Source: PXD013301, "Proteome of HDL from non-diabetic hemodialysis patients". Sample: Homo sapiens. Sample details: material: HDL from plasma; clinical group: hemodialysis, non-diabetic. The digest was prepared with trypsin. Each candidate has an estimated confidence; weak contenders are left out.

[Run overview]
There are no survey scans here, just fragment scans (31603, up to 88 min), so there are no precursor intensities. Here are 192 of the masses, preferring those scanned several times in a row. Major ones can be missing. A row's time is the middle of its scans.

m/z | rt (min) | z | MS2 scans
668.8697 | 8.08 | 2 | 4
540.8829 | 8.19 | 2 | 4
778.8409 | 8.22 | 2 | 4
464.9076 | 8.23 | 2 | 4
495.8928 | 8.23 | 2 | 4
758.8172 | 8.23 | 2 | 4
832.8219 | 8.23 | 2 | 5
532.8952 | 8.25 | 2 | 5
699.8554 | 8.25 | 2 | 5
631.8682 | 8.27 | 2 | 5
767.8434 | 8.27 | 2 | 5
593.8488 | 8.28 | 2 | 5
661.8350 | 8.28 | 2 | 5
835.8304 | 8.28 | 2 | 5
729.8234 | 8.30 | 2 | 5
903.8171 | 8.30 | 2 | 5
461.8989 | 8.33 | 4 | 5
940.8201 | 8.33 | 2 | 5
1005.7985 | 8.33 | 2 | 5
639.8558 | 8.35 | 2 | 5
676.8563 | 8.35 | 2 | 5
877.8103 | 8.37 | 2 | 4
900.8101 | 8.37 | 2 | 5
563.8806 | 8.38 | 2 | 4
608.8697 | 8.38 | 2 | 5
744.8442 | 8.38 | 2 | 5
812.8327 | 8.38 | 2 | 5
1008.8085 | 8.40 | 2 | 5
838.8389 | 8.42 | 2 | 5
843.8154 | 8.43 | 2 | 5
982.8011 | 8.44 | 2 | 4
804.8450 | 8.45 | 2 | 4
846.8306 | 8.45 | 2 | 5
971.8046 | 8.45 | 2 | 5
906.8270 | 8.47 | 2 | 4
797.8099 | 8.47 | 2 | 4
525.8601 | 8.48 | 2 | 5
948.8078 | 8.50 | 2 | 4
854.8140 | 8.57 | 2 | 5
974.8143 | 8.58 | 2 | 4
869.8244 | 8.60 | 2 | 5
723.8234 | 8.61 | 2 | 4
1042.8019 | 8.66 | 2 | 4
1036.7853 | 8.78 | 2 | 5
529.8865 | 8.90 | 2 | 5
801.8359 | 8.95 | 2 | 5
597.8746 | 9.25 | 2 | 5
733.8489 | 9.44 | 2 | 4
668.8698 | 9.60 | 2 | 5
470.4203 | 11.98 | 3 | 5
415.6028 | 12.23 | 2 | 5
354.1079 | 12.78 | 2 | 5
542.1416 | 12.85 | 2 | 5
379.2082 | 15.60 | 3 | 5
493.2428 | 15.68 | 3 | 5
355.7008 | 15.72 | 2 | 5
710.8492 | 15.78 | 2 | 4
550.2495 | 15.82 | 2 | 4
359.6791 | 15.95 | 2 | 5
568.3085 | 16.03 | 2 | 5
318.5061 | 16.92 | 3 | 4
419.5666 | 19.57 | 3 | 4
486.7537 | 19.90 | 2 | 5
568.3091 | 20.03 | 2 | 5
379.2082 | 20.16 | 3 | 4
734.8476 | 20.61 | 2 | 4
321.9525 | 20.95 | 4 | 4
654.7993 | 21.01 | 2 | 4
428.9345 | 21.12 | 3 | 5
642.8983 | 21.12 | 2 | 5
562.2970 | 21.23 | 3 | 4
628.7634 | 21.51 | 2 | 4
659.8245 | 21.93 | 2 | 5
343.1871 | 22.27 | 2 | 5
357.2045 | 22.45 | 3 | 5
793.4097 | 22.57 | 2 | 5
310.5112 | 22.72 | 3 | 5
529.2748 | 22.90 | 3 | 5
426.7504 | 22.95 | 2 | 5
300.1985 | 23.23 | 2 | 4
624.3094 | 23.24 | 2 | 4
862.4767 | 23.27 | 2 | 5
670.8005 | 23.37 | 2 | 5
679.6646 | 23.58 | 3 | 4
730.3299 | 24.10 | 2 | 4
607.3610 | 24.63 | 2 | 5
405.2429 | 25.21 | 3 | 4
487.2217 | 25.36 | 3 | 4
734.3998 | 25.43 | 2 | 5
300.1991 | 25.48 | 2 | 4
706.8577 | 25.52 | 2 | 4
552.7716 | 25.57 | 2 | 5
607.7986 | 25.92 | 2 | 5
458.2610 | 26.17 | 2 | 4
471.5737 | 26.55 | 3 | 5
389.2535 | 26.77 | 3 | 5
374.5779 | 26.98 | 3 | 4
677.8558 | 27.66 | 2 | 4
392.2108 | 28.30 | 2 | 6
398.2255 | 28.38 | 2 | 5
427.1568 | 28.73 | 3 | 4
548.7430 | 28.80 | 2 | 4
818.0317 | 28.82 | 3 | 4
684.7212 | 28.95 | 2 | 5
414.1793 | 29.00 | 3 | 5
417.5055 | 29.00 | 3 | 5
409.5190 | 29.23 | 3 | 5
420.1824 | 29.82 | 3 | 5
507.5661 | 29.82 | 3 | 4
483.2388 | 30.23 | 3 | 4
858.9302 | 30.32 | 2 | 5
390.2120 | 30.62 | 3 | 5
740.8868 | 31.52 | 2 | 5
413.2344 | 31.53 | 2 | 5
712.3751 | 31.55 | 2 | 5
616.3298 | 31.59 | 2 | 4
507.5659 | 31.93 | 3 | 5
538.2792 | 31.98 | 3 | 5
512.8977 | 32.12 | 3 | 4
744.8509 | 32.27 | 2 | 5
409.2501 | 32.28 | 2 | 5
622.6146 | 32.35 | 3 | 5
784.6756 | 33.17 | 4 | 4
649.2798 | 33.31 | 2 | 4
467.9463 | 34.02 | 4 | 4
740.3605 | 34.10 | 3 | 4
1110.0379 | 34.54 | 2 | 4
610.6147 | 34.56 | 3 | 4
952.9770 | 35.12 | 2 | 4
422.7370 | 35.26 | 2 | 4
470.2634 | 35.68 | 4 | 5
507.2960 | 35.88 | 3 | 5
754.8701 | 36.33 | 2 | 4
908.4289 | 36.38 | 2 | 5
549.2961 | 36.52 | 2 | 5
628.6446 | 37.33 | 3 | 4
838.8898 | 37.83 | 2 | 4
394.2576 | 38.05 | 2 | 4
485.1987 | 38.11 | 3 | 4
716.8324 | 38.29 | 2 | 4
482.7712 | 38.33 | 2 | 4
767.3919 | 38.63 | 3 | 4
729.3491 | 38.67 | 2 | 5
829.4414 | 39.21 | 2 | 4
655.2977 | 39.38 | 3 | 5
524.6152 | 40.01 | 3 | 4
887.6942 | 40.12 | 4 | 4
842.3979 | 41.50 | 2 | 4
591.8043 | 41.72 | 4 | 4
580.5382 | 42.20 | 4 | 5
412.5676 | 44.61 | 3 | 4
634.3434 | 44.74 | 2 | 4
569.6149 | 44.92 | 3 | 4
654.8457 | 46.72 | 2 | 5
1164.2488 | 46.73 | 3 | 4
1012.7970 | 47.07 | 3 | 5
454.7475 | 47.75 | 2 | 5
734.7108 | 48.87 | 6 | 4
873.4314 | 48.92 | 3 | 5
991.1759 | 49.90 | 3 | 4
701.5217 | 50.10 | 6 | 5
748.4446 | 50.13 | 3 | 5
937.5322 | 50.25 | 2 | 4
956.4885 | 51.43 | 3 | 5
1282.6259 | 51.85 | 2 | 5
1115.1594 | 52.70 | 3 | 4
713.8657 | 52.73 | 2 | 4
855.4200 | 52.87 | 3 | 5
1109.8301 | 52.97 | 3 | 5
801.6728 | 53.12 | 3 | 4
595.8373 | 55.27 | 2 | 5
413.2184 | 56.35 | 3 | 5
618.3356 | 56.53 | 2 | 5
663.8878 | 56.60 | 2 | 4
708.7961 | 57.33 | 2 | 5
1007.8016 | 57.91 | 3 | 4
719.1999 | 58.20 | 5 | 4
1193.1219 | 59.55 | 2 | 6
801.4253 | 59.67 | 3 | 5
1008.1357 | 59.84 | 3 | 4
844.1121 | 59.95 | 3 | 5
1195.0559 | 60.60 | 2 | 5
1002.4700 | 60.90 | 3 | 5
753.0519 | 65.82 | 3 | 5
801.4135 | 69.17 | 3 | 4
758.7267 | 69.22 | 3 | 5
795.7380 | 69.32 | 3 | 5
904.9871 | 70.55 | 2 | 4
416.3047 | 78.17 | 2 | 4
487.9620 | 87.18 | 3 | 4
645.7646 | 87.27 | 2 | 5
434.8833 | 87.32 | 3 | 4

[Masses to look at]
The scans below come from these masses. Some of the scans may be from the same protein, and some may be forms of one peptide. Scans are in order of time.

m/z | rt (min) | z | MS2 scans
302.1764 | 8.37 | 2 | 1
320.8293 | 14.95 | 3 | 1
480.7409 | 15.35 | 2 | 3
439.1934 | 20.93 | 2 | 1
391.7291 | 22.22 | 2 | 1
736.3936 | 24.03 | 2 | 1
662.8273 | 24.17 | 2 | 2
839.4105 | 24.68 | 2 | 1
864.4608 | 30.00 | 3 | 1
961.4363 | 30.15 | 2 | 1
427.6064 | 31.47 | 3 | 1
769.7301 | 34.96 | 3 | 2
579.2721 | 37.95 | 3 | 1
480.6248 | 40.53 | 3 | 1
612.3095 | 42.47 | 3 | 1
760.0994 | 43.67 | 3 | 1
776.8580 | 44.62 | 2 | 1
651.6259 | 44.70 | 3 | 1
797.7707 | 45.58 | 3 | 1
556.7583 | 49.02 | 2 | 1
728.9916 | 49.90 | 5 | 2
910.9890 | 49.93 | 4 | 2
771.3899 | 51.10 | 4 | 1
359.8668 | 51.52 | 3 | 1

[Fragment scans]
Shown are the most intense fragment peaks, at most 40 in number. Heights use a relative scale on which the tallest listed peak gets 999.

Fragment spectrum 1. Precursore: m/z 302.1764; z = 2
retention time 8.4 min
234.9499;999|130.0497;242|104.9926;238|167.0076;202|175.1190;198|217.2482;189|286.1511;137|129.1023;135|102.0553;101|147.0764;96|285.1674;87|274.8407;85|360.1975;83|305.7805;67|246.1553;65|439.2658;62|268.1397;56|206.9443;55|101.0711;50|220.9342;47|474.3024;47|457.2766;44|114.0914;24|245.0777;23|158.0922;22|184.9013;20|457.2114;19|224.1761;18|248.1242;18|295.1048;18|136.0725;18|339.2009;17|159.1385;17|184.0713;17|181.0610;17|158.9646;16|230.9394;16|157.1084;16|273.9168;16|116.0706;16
Identified fragments: 248.1242: y(3); 339.2009: b(4)-NH3
Putative peptide: KAGVAAS (confidence 0.30); else other (confidence 0.70)
From: Nebulin (NEB, P20929), if the peptide is right

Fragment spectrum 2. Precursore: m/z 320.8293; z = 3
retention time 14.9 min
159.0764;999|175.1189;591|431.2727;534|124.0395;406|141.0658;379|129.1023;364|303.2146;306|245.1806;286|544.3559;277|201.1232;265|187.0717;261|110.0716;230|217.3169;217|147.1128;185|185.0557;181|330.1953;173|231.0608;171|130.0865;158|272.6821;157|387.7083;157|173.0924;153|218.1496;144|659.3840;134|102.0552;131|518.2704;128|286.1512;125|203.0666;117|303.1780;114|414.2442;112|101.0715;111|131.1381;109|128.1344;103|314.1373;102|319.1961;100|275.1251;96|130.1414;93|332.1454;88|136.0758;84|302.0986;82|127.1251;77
Identified fragments: 175.1189: y(1); 303.2146: y(2); 431.2727: y(3); 544.3559: y(4); 272.6821: y(4)^2; 659.3840: y(5); 330.1953: y(5)^2; 387.7083: y(6)^2; 187.0717: b(2); 302.0986: b(3); 414.2442: y(3)-NH3; 159.0764: a(2); 203.0666: internal-DD-CO; 231.0608: internal-DD; 101.0715: Q immonium
Putative peptide: DADDLQKR (confidence 0.99)
From: Apolipoprotein E (APOE, P02649)

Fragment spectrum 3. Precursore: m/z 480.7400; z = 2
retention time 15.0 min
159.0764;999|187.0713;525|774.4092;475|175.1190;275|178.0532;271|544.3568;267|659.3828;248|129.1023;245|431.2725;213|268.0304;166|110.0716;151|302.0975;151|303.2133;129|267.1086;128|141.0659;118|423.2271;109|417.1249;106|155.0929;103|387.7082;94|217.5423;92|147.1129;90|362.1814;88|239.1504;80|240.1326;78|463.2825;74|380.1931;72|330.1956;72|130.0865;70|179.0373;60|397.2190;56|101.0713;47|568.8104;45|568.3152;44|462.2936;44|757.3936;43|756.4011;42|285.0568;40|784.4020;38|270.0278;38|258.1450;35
The same neutral mass as scan 2, in a different charge state and at about the same time. The peaks in common include scan 2's b(3), y(1), y(2), y(3), y(4), y(5), y(5)^2 and y(6)^2.
Identified fragments: 175.1190: y(1); 303.2133: y(2); 431.2725: y(3); 544.3568: y(4); 659.3828: y(5); 330.1956: y(5)^2; 774.4092: y(6); 387.7082: y(6)^2; 423.2271: y(7)^2; 187.0713: b(2); 302.0975: b(3); 417.1249: b(4); 756.4011: y(6)-H2O; 159.0764: a(2); 101.0713: Q immonium
Putative peptide: DADDLQKR (confidence 0.99)
From: Apolipoprotein E (APOE, P02649)

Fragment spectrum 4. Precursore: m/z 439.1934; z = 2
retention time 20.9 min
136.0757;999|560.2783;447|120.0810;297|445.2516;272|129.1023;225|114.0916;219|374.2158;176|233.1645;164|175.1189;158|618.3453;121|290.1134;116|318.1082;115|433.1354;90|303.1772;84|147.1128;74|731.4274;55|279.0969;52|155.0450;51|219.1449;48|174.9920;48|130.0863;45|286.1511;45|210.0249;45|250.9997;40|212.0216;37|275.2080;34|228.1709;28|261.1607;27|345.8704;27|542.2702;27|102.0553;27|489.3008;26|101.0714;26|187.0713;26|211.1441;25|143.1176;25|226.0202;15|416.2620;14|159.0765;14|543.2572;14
Identified fragments: 175.1189: y(1); 303.1772: y(2); 374.2158: y(3); 445.2516: y(4); 560.2783: y(5); 155.0450: b(2); 318.1082: b(3); 433.1354: b(4); 286.1511: y(2)-NH3; 542.2702: y(5)-H2O; 543.2572: y(5)-NH3; 290.1134: a(3); 159.0765: internal-DA-CO; 187.0713: internal-DA; 279.0969: internal-YD; 101.0714: Q immonium; 136.0757: Y immonium
Putative peptide: GN[Ammonia-loss]YDAAQR (confidence 0.75); else other (confidence 0.25)
From: Serum amyloid A-4 protein (SAA4, P35542), if the peptide is right

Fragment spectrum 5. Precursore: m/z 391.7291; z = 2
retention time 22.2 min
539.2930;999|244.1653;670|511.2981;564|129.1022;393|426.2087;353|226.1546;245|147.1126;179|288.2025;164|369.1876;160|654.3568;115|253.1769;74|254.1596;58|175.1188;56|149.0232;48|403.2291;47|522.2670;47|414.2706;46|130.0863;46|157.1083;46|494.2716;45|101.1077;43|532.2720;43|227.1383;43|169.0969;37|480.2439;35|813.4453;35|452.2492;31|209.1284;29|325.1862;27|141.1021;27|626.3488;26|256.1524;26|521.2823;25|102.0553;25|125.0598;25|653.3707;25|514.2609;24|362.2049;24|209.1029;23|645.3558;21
Identified fragments: 147.1126: y(1); 244.1653: y(2); 414.2706: y(4); 626.3488: y(6); 254.1596: b(2); 369.1876: b(3); 426.2087: b(4); 539.2930: b(5); 129.1022: y(1)-H2O; 130.0863: y(1)-NH3; 226.1546: y(2)-H2O; 227.1383: y(2)-NH3; 521.2823: b(5)-H2O; 522.2670: b(5)-NH3; 511.2981: a(5); 480.2439: internal-PDGLP; 101.1077: K immonium
Putative peptide: RPDGLPK (confidence 0.99)
From: Serum amyloid A-4 protein (SAA4, P35542)

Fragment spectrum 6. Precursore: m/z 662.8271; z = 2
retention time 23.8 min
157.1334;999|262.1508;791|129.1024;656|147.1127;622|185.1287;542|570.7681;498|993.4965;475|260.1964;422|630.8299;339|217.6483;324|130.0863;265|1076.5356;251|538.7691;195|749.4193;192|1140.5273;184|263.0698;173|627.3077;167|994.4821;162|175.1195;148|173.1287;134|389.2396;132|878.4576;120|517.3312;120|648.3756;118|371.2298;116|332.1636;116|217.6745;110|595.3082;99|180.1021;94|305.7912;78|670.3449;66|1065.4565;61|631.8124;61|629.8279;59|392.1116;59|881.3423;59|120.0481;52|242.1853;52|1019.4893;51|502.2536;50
Identified fragments: 147.1127: y(1); 260.1964: y(2); 389.2396: y(3); 517.3312: y(4); 648.3756: y(5); 749.4193: y(6); 878.4576: y(7); 993.4965: y(8); 1140.5273: y(9); 570.7681: y(9)^2; 627.3077: y(10)^2; 185.1287: b(2); 332.1636: b(3); 1065.4565: b(9); 129.1024: y(1)-H2O; 130.0863: y(1)-NH3; 242.1853: y(2)-H2O; 371.2298: y(3)-H2O; 1076.5356: y(9)-CH4SO; 538.7691: y(9)-CH4SO^2; 595.3082: y(10)-CH4SO^2; 157.1334: a(2); 630.8299: prec-CH4SO^2; 263.0698: internal-M[Oxidation]D; 392.1116: internal-M[Oxidation]DE
Putative peptide: ALM[Oxidation]DETMKELK (confidence 0.99)
From: Apolipoprotein E (APOE, P02649)

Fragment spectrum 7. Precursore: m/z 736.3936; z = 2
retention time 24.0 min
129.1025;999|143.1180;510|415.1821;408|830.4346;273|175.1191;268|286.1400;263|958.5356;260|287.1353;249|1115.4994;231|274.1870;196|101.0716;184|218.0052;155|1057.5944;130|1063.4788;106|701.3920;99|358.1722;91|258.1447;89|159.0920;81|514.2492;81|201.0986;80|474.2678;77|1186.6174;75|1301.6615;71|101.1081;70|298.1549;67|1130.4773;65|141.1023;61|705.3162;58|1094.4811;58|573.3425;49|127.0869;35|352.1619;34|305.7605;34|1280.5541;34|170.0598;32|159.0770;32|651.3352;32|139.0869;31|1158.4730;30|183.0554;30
Identified fragments: 175.1191: y(1); 274.1870: y(2); 474.2678: y(4); 573.3425: y(5); 701.3920: y(6); 830.4346: y(7); 958.5356: y(8); 1057.5944: y(9); 1301.6615: y(11); 651.3352: y(11)^2; 286.1400: b(2); 415.1821: b(3); 514.2492: b(4); 143.1180: a(1); 258.1447: a(2); 101.0716: Q immonium; 101.1081: K immonium
Putative peptide: [Carbamidomethyl]-LDEVKEQVAEVR (confidence 0.90)
From: Apolipoprotein E (APOE, P02649)

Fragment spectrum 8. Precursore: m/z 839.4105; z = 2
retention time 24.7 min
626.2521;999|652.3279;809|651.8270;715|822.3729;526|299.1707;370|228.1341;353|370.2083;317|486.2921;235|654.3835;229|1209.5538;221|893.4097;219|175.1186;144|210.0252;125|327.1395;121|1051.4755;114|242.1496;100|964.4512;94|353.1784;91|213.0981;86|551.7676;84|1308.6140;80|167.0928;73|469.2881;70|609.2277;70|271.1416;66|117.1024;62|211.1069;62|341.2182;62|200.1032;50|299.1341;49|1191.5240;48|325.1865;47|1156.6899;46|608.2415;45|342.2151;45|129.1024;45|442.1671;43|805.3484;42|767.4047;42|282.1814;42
Identified fragments: 213.0981: y(1); 327.1395: y(2); 442.1671: y(3); 626.2521: y(5); 822.3729: y(7); 893.4097: y(8); 964.4512: y(9); 1051.4755: y(10); 1209.5538: y(12); 1308.6140: y(13); 228.1341: b(2); 299.1707: b(3); 370.2083: b(4); 608.2415: y(5)-H2O; 609.2277: y(5)-NH3; 805.3484: y(7)-NH3; 211.1069: b(2)-NH3; 353.1784: b(4)-NH3; 767.4047: b(9)-H2O; 342.2151: a(4); 200.1032: internal-QA; 242.1496: internal-AAV; 271.1416: internal-QAA
Putative peptide: VQAAVGTSAAPVPSDNH[Carbamidomethyl] (confidence 0.90)
From: Apolipoprotein E (APOE, P02649)

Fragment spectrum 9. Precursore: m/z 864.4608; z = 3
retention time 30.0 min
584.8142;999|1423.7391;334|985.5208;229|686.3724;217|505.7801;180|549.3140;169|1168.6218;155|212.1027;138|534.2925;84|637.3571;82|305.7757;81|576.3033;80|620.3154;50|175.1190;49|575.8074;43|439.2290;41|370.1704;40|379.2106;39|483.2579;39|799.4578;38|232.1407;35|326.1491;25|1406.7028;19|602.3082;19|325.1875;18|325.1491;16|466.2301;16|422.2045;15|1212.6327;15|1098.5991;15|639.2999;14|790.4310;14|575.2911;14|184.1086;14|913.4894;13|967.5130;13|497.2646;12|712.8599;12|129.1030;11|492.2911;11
Identified fragments: 1423.7391: y(13); 505.7801: b(10)^2; 534.2925: b(11)^2; 1168.6218: b(12); 584.8142: b(12)^2; 1406.7028: y(13)-NH3; 497.2646: b(10)-NH3^2; 575.8074: b(12)-H2O^2; 576.3033: b(12)-NH3^2; 212.1027: internal-GPG
Putative peptide: DGLILTSRGPGTSFEFALAIVEALN (confidence 0.35); else other (confidence 0.65)
From: Parkinson disease protein 7 (PARK7, Q99497), if the peptide is right

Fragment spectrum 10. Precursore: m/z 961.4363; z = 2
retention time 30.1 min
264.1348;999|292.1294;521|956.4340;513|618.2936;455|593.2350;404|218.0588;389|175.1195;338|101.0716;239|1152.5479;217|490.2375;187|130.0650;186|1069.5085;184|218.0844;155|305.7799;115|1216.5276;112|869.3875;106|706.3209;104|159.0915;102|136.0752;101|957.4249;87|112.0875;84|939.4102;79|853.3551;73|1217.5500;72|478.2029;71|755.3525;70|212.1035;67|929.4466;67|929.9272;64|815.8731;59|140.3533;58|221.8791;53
Identified fragments: 175.1195: y(1); 490.2375: y(4); 618.2936: y(5); 755.3525: y(6); 869.3875: y(7); 956.4340: y(8); 1069.5085: y(9); 815.8731: y(13)^2; 292.1294: b(2); 478.2029: b(3); 593.2350: b(4); 706.3209: b(5); 853.3551: b(6); 939.4102: y(8)-NH3; 1152.5479: y(10)-CH4SO; 101.0716: a(1); 264.1348: a(2); 112.0875: R-NH3 immonium; 136.0752: Y immonium; 159.0915: W immonium
Putative peptide: [Carbamidomethyl]-AYWDIM[Oxidation]ISNHQNSNR (confidence 0.70); else other (confidence 0.30)
From: Serum amyloid A-4 protein (SAA4, P35542), if the peptide is right

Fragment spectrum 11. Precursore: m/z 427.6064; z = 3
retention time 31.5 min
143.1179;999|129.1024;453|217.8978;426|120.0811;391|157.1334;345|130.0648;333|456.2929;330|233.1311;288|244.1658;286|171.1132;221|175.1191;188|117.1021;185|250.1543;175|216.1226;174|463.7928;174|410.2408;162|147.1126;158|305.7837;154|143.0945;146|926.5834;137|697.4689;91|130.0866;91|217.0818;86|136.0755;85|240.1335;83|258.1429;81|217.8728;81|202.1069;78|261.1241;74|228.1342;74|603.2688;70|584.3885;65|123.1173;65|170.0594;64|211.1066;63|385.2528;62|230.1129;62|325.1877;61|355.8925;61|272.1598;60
Identified fragments: 175.1191: y(1); 456.2929: y(4); 584.3885: y(5); 697.4689: y(6); 926.5834: y(9); 463.7928: y(9)^2; 171.1132: b(2); 143.1179: a(2); 230.1129: internal-SAA; 272.1598: internal-AIS
Putative peptide: GLAISAALKPALR (confidence 0.99)
From: Apolipoprotein F (APOF, Q13790)

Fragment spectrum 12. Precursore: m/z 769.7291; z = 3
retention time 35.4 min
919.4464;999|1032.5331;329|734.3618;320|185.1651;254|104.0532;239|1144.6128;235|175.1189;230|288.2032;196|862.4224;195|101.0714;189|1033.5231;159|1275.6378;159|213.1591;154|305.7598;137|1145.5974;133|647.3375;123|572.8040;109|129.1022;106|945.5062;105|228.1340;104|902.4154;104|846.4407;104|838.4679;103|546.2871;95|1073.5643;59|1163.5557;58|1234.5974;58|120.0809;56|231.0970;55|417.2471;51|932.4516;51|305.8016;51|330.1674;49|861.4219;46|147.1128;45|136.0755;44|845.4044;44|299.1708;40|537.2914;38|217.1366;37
Identified fragments: 175.1189: y(1); 288.2032: y(2); 417.2471: y(3); 546.2871: y(4); 647.3375: y(5); 734.3618: y(6); 862.4224: y(7); 919.4464: y(8); 1032.5331: y(9); 1163.5557: y(10); 1234.5974: y(11); 213.1591: b(2); 846.4407: b(7); 945.5062: b(8); 1073.5643: b(9); 537.2914: b(9)^2; 1144.6128: b(10); 572.8040: b(10)^2; 1275.6378: b(11); 845.4044: y(7)-NH3; 902.4154: y(8)-NH3; 185.1651: a(2); 228.1340: internal-VQ; 231.0970: internal-TE; 299.1708: internal-VQA; 101.0714: Q immonium; 104.0532: M immonium; 136.0755: Y immonium
Putative peptide: LVQYRGEVQAMLGQSTEELR (confidence 0.99)
From: Apolipoprotein E (APOE, P02649)

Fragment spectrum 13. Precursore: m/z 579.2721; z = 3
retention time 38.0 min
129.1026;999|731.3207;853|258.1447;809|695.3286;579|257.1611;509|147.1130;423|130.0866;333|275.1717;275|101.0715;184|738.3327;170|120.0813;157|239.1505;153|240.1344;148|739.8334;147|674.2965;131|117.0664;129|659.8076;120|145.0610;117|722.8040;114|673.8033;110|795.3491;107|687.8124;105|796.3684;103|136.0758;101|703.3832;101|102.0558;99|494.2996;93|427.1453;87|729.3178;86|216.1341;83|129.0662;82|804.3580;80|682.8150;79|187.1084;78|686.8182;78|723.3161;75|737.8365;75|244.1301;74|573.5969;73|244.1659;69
Identified fragments: 147.1130: y(1); 275.1717: y(2); 682.8150: y(10)^2; 145.0610: b(2); 244.1301: b(3); 129.1026: y(1)-H2O; 130.0866: y(1)-NH3; 257.1611: y(2)-H2O; 258.1447: y(2)-NH3; 674.2965: y(10)-NH3^2; 737.8365: y(11)-H2O^2; 738.3327: y(11)-NH3^2; 117.0664: a(2); 216.1341: a(3); 573.5969: prec-NH3^3; 101.0715: Q immonium; 136.0758: Y immonium
Putative peptide: SGVQQLIQYYQDQK + a potassium ion in place of a proton (+37.956 Da) (site open) (confidence 0.40); else other (confidence 0.60)
From: Apolipoprotein F (APOF, Q13790), if the peptide is right

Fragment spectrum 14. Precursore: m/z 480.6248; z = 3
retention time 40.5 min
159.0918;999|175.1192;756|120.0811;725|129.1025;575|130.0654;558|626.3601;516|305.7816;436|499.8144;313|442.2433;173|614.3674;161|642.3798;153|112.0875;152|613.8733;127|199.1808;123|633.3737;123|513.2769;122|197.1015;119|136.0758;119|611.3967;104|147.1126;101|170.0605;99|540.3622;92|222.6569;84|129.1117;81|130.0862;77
Identified fragments: 175.1192: y(1); 222.6569: y(3)^2; 499.8144: y(8)^2; 613.8733: y(10)^2; 442.2433: b(4); 513.2769: b(5); 626.3601: b(6); 633.3737: b(11)^2; 540.3622: y(4)-NH3; 611.3967: y(5)-NH3; 197.1015: b(2)-NH3; 112.0875: R-NH3 immonium; 129.1117: R immonium; 159.0918: W immonium
Putative peptide: GRLDALWALLRR (confidence 0.99)
From: Anthrax toxin receptor 2 (ANTXR2, P58335)

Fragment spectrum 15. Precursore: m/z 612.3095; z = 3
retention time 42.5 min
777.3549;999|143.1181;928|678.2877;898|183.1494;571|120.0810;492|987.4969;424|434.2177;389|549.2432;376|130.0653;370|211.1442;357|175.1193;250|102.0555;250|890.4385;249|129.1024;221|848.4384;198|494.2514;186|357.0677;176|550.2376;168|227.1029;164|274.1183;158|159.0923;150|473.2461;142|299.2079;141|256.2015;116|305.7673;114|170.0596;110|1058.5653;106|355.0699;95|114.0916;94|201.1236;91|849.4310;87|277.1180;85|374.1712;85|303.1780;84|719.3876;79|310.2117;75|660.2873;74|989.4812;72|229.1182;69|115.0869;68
Identified fragments: 175.1193: y(1); 303.1780: y(2); 434.2177: y(3); 549.2432: y(4); 678.2877: y(5); 777.3549: y(6); 890.4385: y(7); 987.4969: y(8); 494.2514: y(8)^2; 299.2079: b(2); 719.3876: b(5); 848.4384: b(6); 473.2461: b(7)^2; 1058.5653: b(8); 183.1494: internal-PL-CO; 201.1236: internal-VE-CO; 211.1442: internal-PL; 227.1029: internal-EP; 229.1182: internal-VE; 274.1183: internal-SW; 277.1180: internal-FE; 310.2117: internal-PLV; 374.1712: internal-FEP; 102.0555: E immonium; 120.0810: F immonium; 159.0923: W immonium
Putative peptide: LK[Carbamidomethyl]SWFEPLVEDMQR (confidence 0.45); else [Carbamidomethyl]-LKSWFEPLVEDMQR (confidence 0.25); else other (confidence 0.30)
From: Apolipoprotein E (APOE, P02649), if the peptide is right

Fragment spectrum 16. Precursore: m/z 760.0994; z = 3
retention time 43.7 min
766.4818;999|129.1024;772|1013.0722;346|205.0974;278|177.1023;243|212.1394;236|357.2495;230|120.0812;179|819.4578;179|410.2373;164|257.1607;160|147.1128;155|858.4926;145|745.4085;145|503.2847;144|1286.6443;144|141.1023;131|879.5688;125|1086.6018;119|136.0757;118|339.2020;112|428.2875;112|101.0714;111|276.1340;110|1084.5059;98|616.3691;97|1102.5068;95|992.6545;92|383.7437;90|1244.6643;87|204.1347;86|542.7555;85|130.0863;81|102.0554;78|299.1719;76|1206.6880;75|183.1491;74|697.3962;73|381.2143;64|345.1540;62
Identified fragments: 147.1128: y(1); 357.2495: y(3); 428.2875: y(4); 766.4818: y(7); 383.7437: y(7)^2; 879.5688: y(8); 992.6545: y(9); 1102.5068: b(10); 1286.6443: b(12); 129.1024: y(1)-H2O; 130.0863: y(1)-NH3; 1084.5059: b(10)-H2O; 542.7555: b(10)-H2O^2; 339.2020: internal-PLQ; 410.2373: internal-PLQA; 101.0714: Q immonium; 102.0554: E immonium; 136.0757: Y immonium
Putative peptide: IYSNHSALESLALIPLQAPLK (confidence 0.90)
From: Phospholipid transfer protein (PLTP, P55058)

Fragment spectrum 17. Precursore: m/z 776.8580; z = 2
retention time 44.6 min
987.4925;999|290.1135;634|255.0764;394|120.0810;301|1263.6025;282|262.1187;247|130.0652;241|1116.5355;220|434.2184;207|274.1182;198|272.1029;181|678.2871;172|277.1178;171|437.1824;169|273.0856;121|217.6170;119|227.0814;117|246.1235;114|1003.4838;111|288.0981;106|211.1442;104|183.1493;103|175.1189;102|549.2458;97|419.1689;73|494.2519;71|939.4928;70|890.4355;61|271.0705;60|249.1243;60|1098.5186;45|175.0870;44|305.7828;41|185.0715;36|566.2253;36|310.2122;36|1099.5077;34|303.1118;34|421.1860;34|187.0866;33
Identified fragments: 175.1189: y(1); 434.2184: y(3); 549.2458: y(4); 678.2871: y(5); 890.4355: y(7); 987.4925: y(8); 494.2519: y(8)^2; 1116.5355: y(9); 1263.6025: y(10); 290.1135: b(2); 437.1824: b(3); 566.2253: b(4); 1098.5186: y(9)-H2O; 1099.5077: y(9)-NH3; 272.1029: b(2)-H2O; 419.1689: b(3)-H2O; 262.1187: a(2); 183.1493: internal-PL-CO; 211.1442: internal-PL; 249.1243: internal-FE-CO; 277.1178: internal-FE; 310.2122: internal-PLV; 120.0810: F immonium
Putative peptide: SW[Oxidation]FEPLVEDMQR (confidence 0.75); else other (confidence 0.25)
From: Apolipoprotein E (APOE, P02649), if the peptide is right

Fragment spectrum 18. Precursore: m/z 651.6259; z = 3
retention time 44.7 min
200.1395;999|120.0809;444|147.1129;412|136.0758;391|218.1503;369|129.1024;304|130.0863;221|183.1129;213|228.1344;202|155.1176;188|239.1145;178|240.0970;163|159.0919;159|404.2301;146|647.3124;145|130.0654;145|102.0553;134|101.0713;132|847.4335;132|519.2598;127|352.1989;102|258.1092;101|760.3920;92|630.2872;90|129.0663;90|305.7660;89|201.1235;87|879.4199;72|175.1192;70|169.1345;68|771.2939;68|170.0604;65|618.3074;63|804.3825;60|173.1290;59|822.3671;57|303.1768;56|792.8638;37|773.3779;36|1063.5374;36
Identified fragments: none
Putative peptide: unassigned

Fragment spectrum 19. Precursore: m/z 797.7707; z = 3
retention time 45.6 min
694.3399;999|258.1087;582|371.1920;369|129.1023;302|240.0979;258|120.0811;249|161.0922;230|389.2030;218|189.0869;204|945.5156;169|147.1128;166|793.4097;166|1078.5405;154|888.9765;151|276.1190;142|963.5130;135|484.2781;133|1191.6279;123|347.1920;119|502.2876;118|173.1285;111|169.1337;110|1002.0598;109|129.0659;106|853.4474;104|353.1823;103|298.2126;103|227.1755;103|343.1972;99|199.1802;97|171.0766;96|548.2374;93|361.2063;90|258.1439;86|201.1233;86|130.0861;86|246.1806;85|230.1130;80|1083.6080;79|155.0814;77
Identified fragments: 147.1128: y(1); 347.1920: y(3); 694.3399: y(6); 793.4097: y(7); 963.5130: y(9); 1078.5405: y(10); 1191.6279: y(11); 853.4474: y(16)^2; 888.9765: y(17)^2; 945.5156: y(18)^2; 1002.0598: y(19)^2; 189.0869: b(2); 276.1190: b(3); 389.2030: b(4); 502.2876: b(5); 129.1023: y(1)-H2O; 130.0861: y(1)-NH3; 258.1439: y(2)-H2O; 171.0766: b(2)-H2O; 258.1087: b(3)-H2O; 371.1920: b(4)-H2O; 484.2781: b(5)-H2O; 161.0922: a(2); 361.2063: a(4); 173.1285: internal-SI-CO; 199.1802: internal-II-CO; 201.1233: internal-SI; 227.1755: internal-II; 298.2126: internal-IIA; 548.2374: internal-PSYAE
Putative peptide: TSSIIIALTDGKLDGLVPSYAEK (confidence 0.99)
From: Anthrax toxin receptor 2 (ANTXR2, P58335)

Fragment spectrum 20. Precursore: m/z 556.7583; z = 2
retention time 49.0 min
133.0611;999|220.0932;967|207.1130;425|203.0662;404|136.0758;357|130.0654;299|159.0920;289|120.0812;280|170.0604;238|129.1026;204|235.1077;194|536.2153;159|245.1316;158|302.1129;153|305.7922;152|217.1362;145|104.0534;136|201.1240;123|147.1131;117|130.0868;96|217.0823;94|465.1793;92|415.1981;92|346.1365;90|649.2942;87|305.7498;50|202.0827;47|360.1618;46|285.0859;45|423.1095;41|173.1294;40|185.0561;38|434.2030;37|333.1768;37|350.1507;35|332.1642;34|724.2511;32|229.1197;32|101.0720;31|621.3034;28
Identified fragments: 133.0611: y(1); 220.0932: y(2); 333.1768: y(3); 235.1077: b(2); 536.2153: b(4); 649.2942: b(5); 202.0827: y(2)-H2O; 203.0662: y(2)-NH3; 207.1130: a(2); 621.3034: a(5); 173.1294: internal-IS-CO; 201.1240: internal-IS; 217.1362: internal-IM-CO; 229.1197: internal-DI; 245.1316: internal-IM; 302.1129: internal-WD; 332.1642: internal-MIS; 350.1507: internal-YW; 360.1618: internal-DIM; 415.1981: internal-WDI; 465.1793: internal-YWD; 104.0534: M immonium; 136.0758: Y immonium; 159.0920: W immonium
Putative peptide: AYWDIMISN (confidence 0.99)
From: Serum amyloid A-4 protein (SAA4, P35542)

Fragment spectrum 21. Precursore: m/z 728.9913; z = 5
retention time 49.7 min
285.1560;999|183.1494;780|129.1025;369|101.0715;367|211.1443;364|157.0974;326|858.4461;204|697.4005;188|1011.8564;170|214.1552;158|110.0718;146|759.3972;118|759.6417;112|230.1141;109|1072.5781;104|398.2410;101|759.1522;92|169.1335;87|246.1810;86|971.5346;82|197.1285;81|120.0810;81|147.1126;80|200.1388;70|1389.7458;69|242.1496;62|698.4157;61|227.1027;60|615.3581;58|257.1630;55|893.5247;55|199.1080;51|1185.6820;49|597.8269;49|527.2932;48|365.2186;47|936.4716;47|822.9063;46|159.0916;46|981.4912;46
Identified fragments: 147.1126: y(1); 365.2186: y(3); 615.3581: y(5); 858.4461: y(8); 971.5346: y(9); 1072.5781: y(10); 1389.7458: y(13); 1011.8564: y(28)^3; 157.0974: b(2); 285.1560: b(3); 398.2410: b(4); 200.1388: y(2)-H2O; 129.1025: a(2); 257.1630: a(3); 183.1494: internal-IP-CO; 199.1080: internal-PE-CO; 211.1443: internal-IP; 214.1552: internal-QI-CO; 227.1027: internal-PE; 242.1496: internal-QI; 101.0715: Q immonium; 110.0718: H immonium; 120.0810: F immonium
Putative peptide: GVQIPLPEGINFVHEVVTNHAGFLTIGADLHFAK (confidence 0.90)
From: Phospholipid transfer protein (PLTP, P55058)

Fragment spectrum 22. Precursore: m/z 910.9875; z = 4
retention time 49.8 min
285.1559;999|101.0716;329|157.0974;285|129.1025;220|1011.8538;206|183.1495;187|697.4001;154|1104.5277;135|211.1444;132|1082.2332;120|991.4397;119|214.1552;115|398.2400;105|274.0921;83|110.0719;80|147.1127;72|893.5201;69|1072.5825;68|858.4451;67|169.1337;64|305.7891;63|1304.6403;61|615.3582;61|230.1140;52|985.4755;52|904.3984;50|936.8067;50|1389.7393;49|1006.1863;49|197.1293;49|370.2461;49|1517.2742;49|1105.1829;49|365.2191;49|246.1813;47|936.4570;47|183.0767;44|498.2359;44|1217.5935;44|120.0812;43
The same neutral mass as scan 21, in a different charge state and at about the same time. The peaks in common include scan 21's b(4), y(1), y(3), y(5), y(8), y(10), y(13) and y(28)^3.
Identified fragments: 147.1127: y(1); 365.2191: y(3); 615.3582: y(5); 858.4451: y(8); 1072.5825: y(10); 1389.7393: y(13); 1517.2742: y(28)^2; 1011.8538: y(28)^3; 157.0974: b(2); 285.1559: b(3); 398.2400: b(4); 129.1025: a(2); 370.2461: a(4); 183.1495: internal-IP-CO; 211.1444: internal-IP; 101.0716: Q immonium; 110.0719: H immonium; 120.0812: F immonium
Putative peptide: GVQIPLPEGINFVHEVVTNHAGFLTIGADLHFAK (confidence 0.90)
From: Phospholipid transfer protein (PLTP, P55058)

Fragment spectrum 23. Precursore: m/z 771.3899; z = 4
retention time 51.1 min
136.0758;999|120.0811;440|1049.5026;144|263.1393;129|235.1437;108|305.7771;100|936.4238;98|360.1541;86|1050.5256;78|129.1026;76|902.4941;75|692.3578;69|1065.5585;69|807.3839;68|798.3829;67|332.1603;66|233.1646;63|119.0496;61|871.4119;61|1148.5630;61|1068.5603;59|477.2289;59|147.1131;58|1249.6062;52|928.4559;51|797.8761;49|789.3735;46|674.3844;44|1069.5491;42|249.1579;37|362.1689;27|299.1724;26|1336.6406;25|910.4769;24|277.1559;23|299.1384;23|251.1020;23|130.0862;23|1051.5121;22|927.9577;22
Identified fragments: 147.1131: y(1); 477.2289: y(4); 692.3578: y(6); 807.3839: y(7); 936.4238: y(8); 1049.5026: y(9); 1148.5630: y(10); 1249.6062: y(11); 1336.6406: y(12); 797.8761: y(15)^2; 871.4119: y(16)^2; 927.9577: y(17)^2; 263.1393: b(2); 674.3844: b(6); 902.4941: b(8); 129.1026: y(1)-H2O; 130.0862: y(1)-NH3; 789.3735: y(7)-H2O; 235.1437: a(2); 249.1579: internal-YL-CO; 277.1559: internal-YL; 299.1724: internal-LQG; 120.0811: F immonium; 136.0758: Y immonium; 798.3829: y(15)^2 M+1; 928.4559: y(17)^2 M+1
Putative peptide: VYLQGLIDC[Carbamidomethyl]YLFGNSSTVLEDSKSNEK isolated at M+3 (confidence 0.90)
From: Serum amyloid A-4 protein (SAA4, P35542)

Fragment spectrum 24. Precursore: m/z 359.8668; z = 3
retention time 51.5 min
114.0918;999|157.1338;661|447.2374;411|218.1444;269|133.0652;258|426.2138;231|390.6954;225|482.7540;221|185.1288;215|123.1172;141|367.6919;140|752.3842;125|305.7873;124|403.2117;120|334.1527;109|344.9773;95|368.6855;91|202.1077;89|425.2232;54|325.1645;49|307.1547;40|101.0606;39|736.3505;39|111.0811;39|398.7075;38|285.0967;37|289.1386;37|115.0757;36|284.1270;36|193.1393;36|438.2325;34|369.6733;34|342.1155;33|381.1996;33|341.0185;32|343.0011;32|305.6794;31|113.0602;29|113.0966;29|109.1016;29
Identified fragments: 369.6733: y(5)^2; 426.2138: y(6)^2; 482.7540: y(7)^2
Putative peptide: LILK[Carboxymethyl]EEM[Oxidation]K (confidence 0.35); else other (confidence 0.65)
From: Actin-binding LIM protein 3 (ABLIM3, O94929), if the peptide is right

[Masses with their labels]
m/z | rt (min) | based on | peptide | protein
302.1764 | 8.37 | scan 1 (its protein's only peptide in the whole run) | KAGVAAS (only a guess) | NEB, if the peptide is right (rests on one peptide)
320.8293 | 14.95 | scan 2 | DADDLQKR | APOE
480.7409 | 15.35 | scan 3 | DADDLQKR | APOE
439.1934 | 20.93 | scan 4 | GN[Ammonia-loss]YDAAQR (uncertain) | SAA4, if the peptide is right
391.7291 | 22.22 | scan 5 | RPDGLPK | SAA4
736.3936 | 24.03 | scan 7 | [Carbamidomethyl]-LDEVKEQVAEVR | APOE
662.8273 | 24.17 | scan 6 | ALM[Oxidation]DETMKELK | APOE
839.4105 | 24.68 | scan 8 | VQAAVGTSAAPVPSDNH[Carbamidomethyl] | APOE
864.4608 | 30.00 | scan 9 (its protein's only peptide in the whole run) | DGLILTSRGPGTSFEFALAIVEALN (only a guess) | PARK7, if the peptide is right (rests on one peptide)
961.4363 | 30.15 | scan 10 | [Carbamidomethyl]-AYWDIM[Oxidation]ISNHQNSNR (uncertain) | SAA4, if the peptide is right
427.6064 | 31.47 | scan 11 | GLAISAALKPALR | APOF
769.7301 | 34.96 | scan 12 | LVQYRGEVQAMLGQSTEELR | APOE
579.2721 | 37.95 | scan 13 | SGVQQLIQYYQDQK, carrying a potassium ion in place of a proton (+37.956 Da) at an undetermined site (only a guess) | APOF, if the peptide is right
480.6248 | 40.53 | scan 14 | GRLDALWALLRR | ANTXR2
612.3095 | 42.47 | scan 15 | LK[Carbamidomethyl]SWFEPLVEDMQR (only a guess) | APOE, if the peptide is right
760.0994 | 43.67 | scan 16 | IYSNHSALESLALIPLQAPLK | PLTP
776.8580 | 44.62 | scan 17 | SW[Oxidation]FEPLVEDMQR (uncertain) | APOE, if the peptide is right
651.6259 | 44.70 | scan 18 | unknown | -
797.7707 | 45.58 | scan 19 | TSSIIIALTDGKLDGLVPSYAEK | ANTXR2
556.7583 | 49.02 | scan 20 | AYWDIMISN | SAA4
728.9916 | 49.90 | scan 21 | GVQIPLPEGINFVHEVVTNHAGFLTIGADLHFAK | PLTP
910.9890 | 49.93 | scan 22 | GVQIPLPEGINFVHEVVTNHAGFLTIGADLHFAK | PLTP
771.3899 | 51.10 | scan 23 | VYLQGLIDC[Carbamidomethyl]YLFGNSSTVLEDSKSNEK isolated at M+3 | SAA4
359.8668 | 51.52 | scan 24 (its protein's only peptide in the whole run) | LILK[Carboxymethyl]EEM[Oxidation]K (only a guess) | ABLIM3, if the peptide is right (rests on one peptide)

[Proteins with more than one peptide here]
- Scans 2, 3, 6, 7, 8 and 12: 5 peptides of Apolipoprotein E (APOE, P02649). These scans cover residues 80-90, 133-152, 169-176, 247-258 and 301-317 of its 317 residues. Scans 15 and 17 may belong here too.
- Scans 5, 20 and 23: 3 peptides of Serum amyloid A-4 protein (SAA4, P35542). These scans cover residues 38-46, 81-107 and 122-128 of its 130 residues. Scans 4 and 10 may belong here too.
- Scans 14 and 19: 2 peptides of Anthrax toxin receptor 2 (ANTXR2, P58335). These scans cover residues 139-161 and 450-461 of its 489 residues.
- Scans 16, 21 and 22: 2 peptides of Phospholipid transfer protein (PLTP, P55058). These scans cover residues 395-415 and 433-466 of its 493 residues.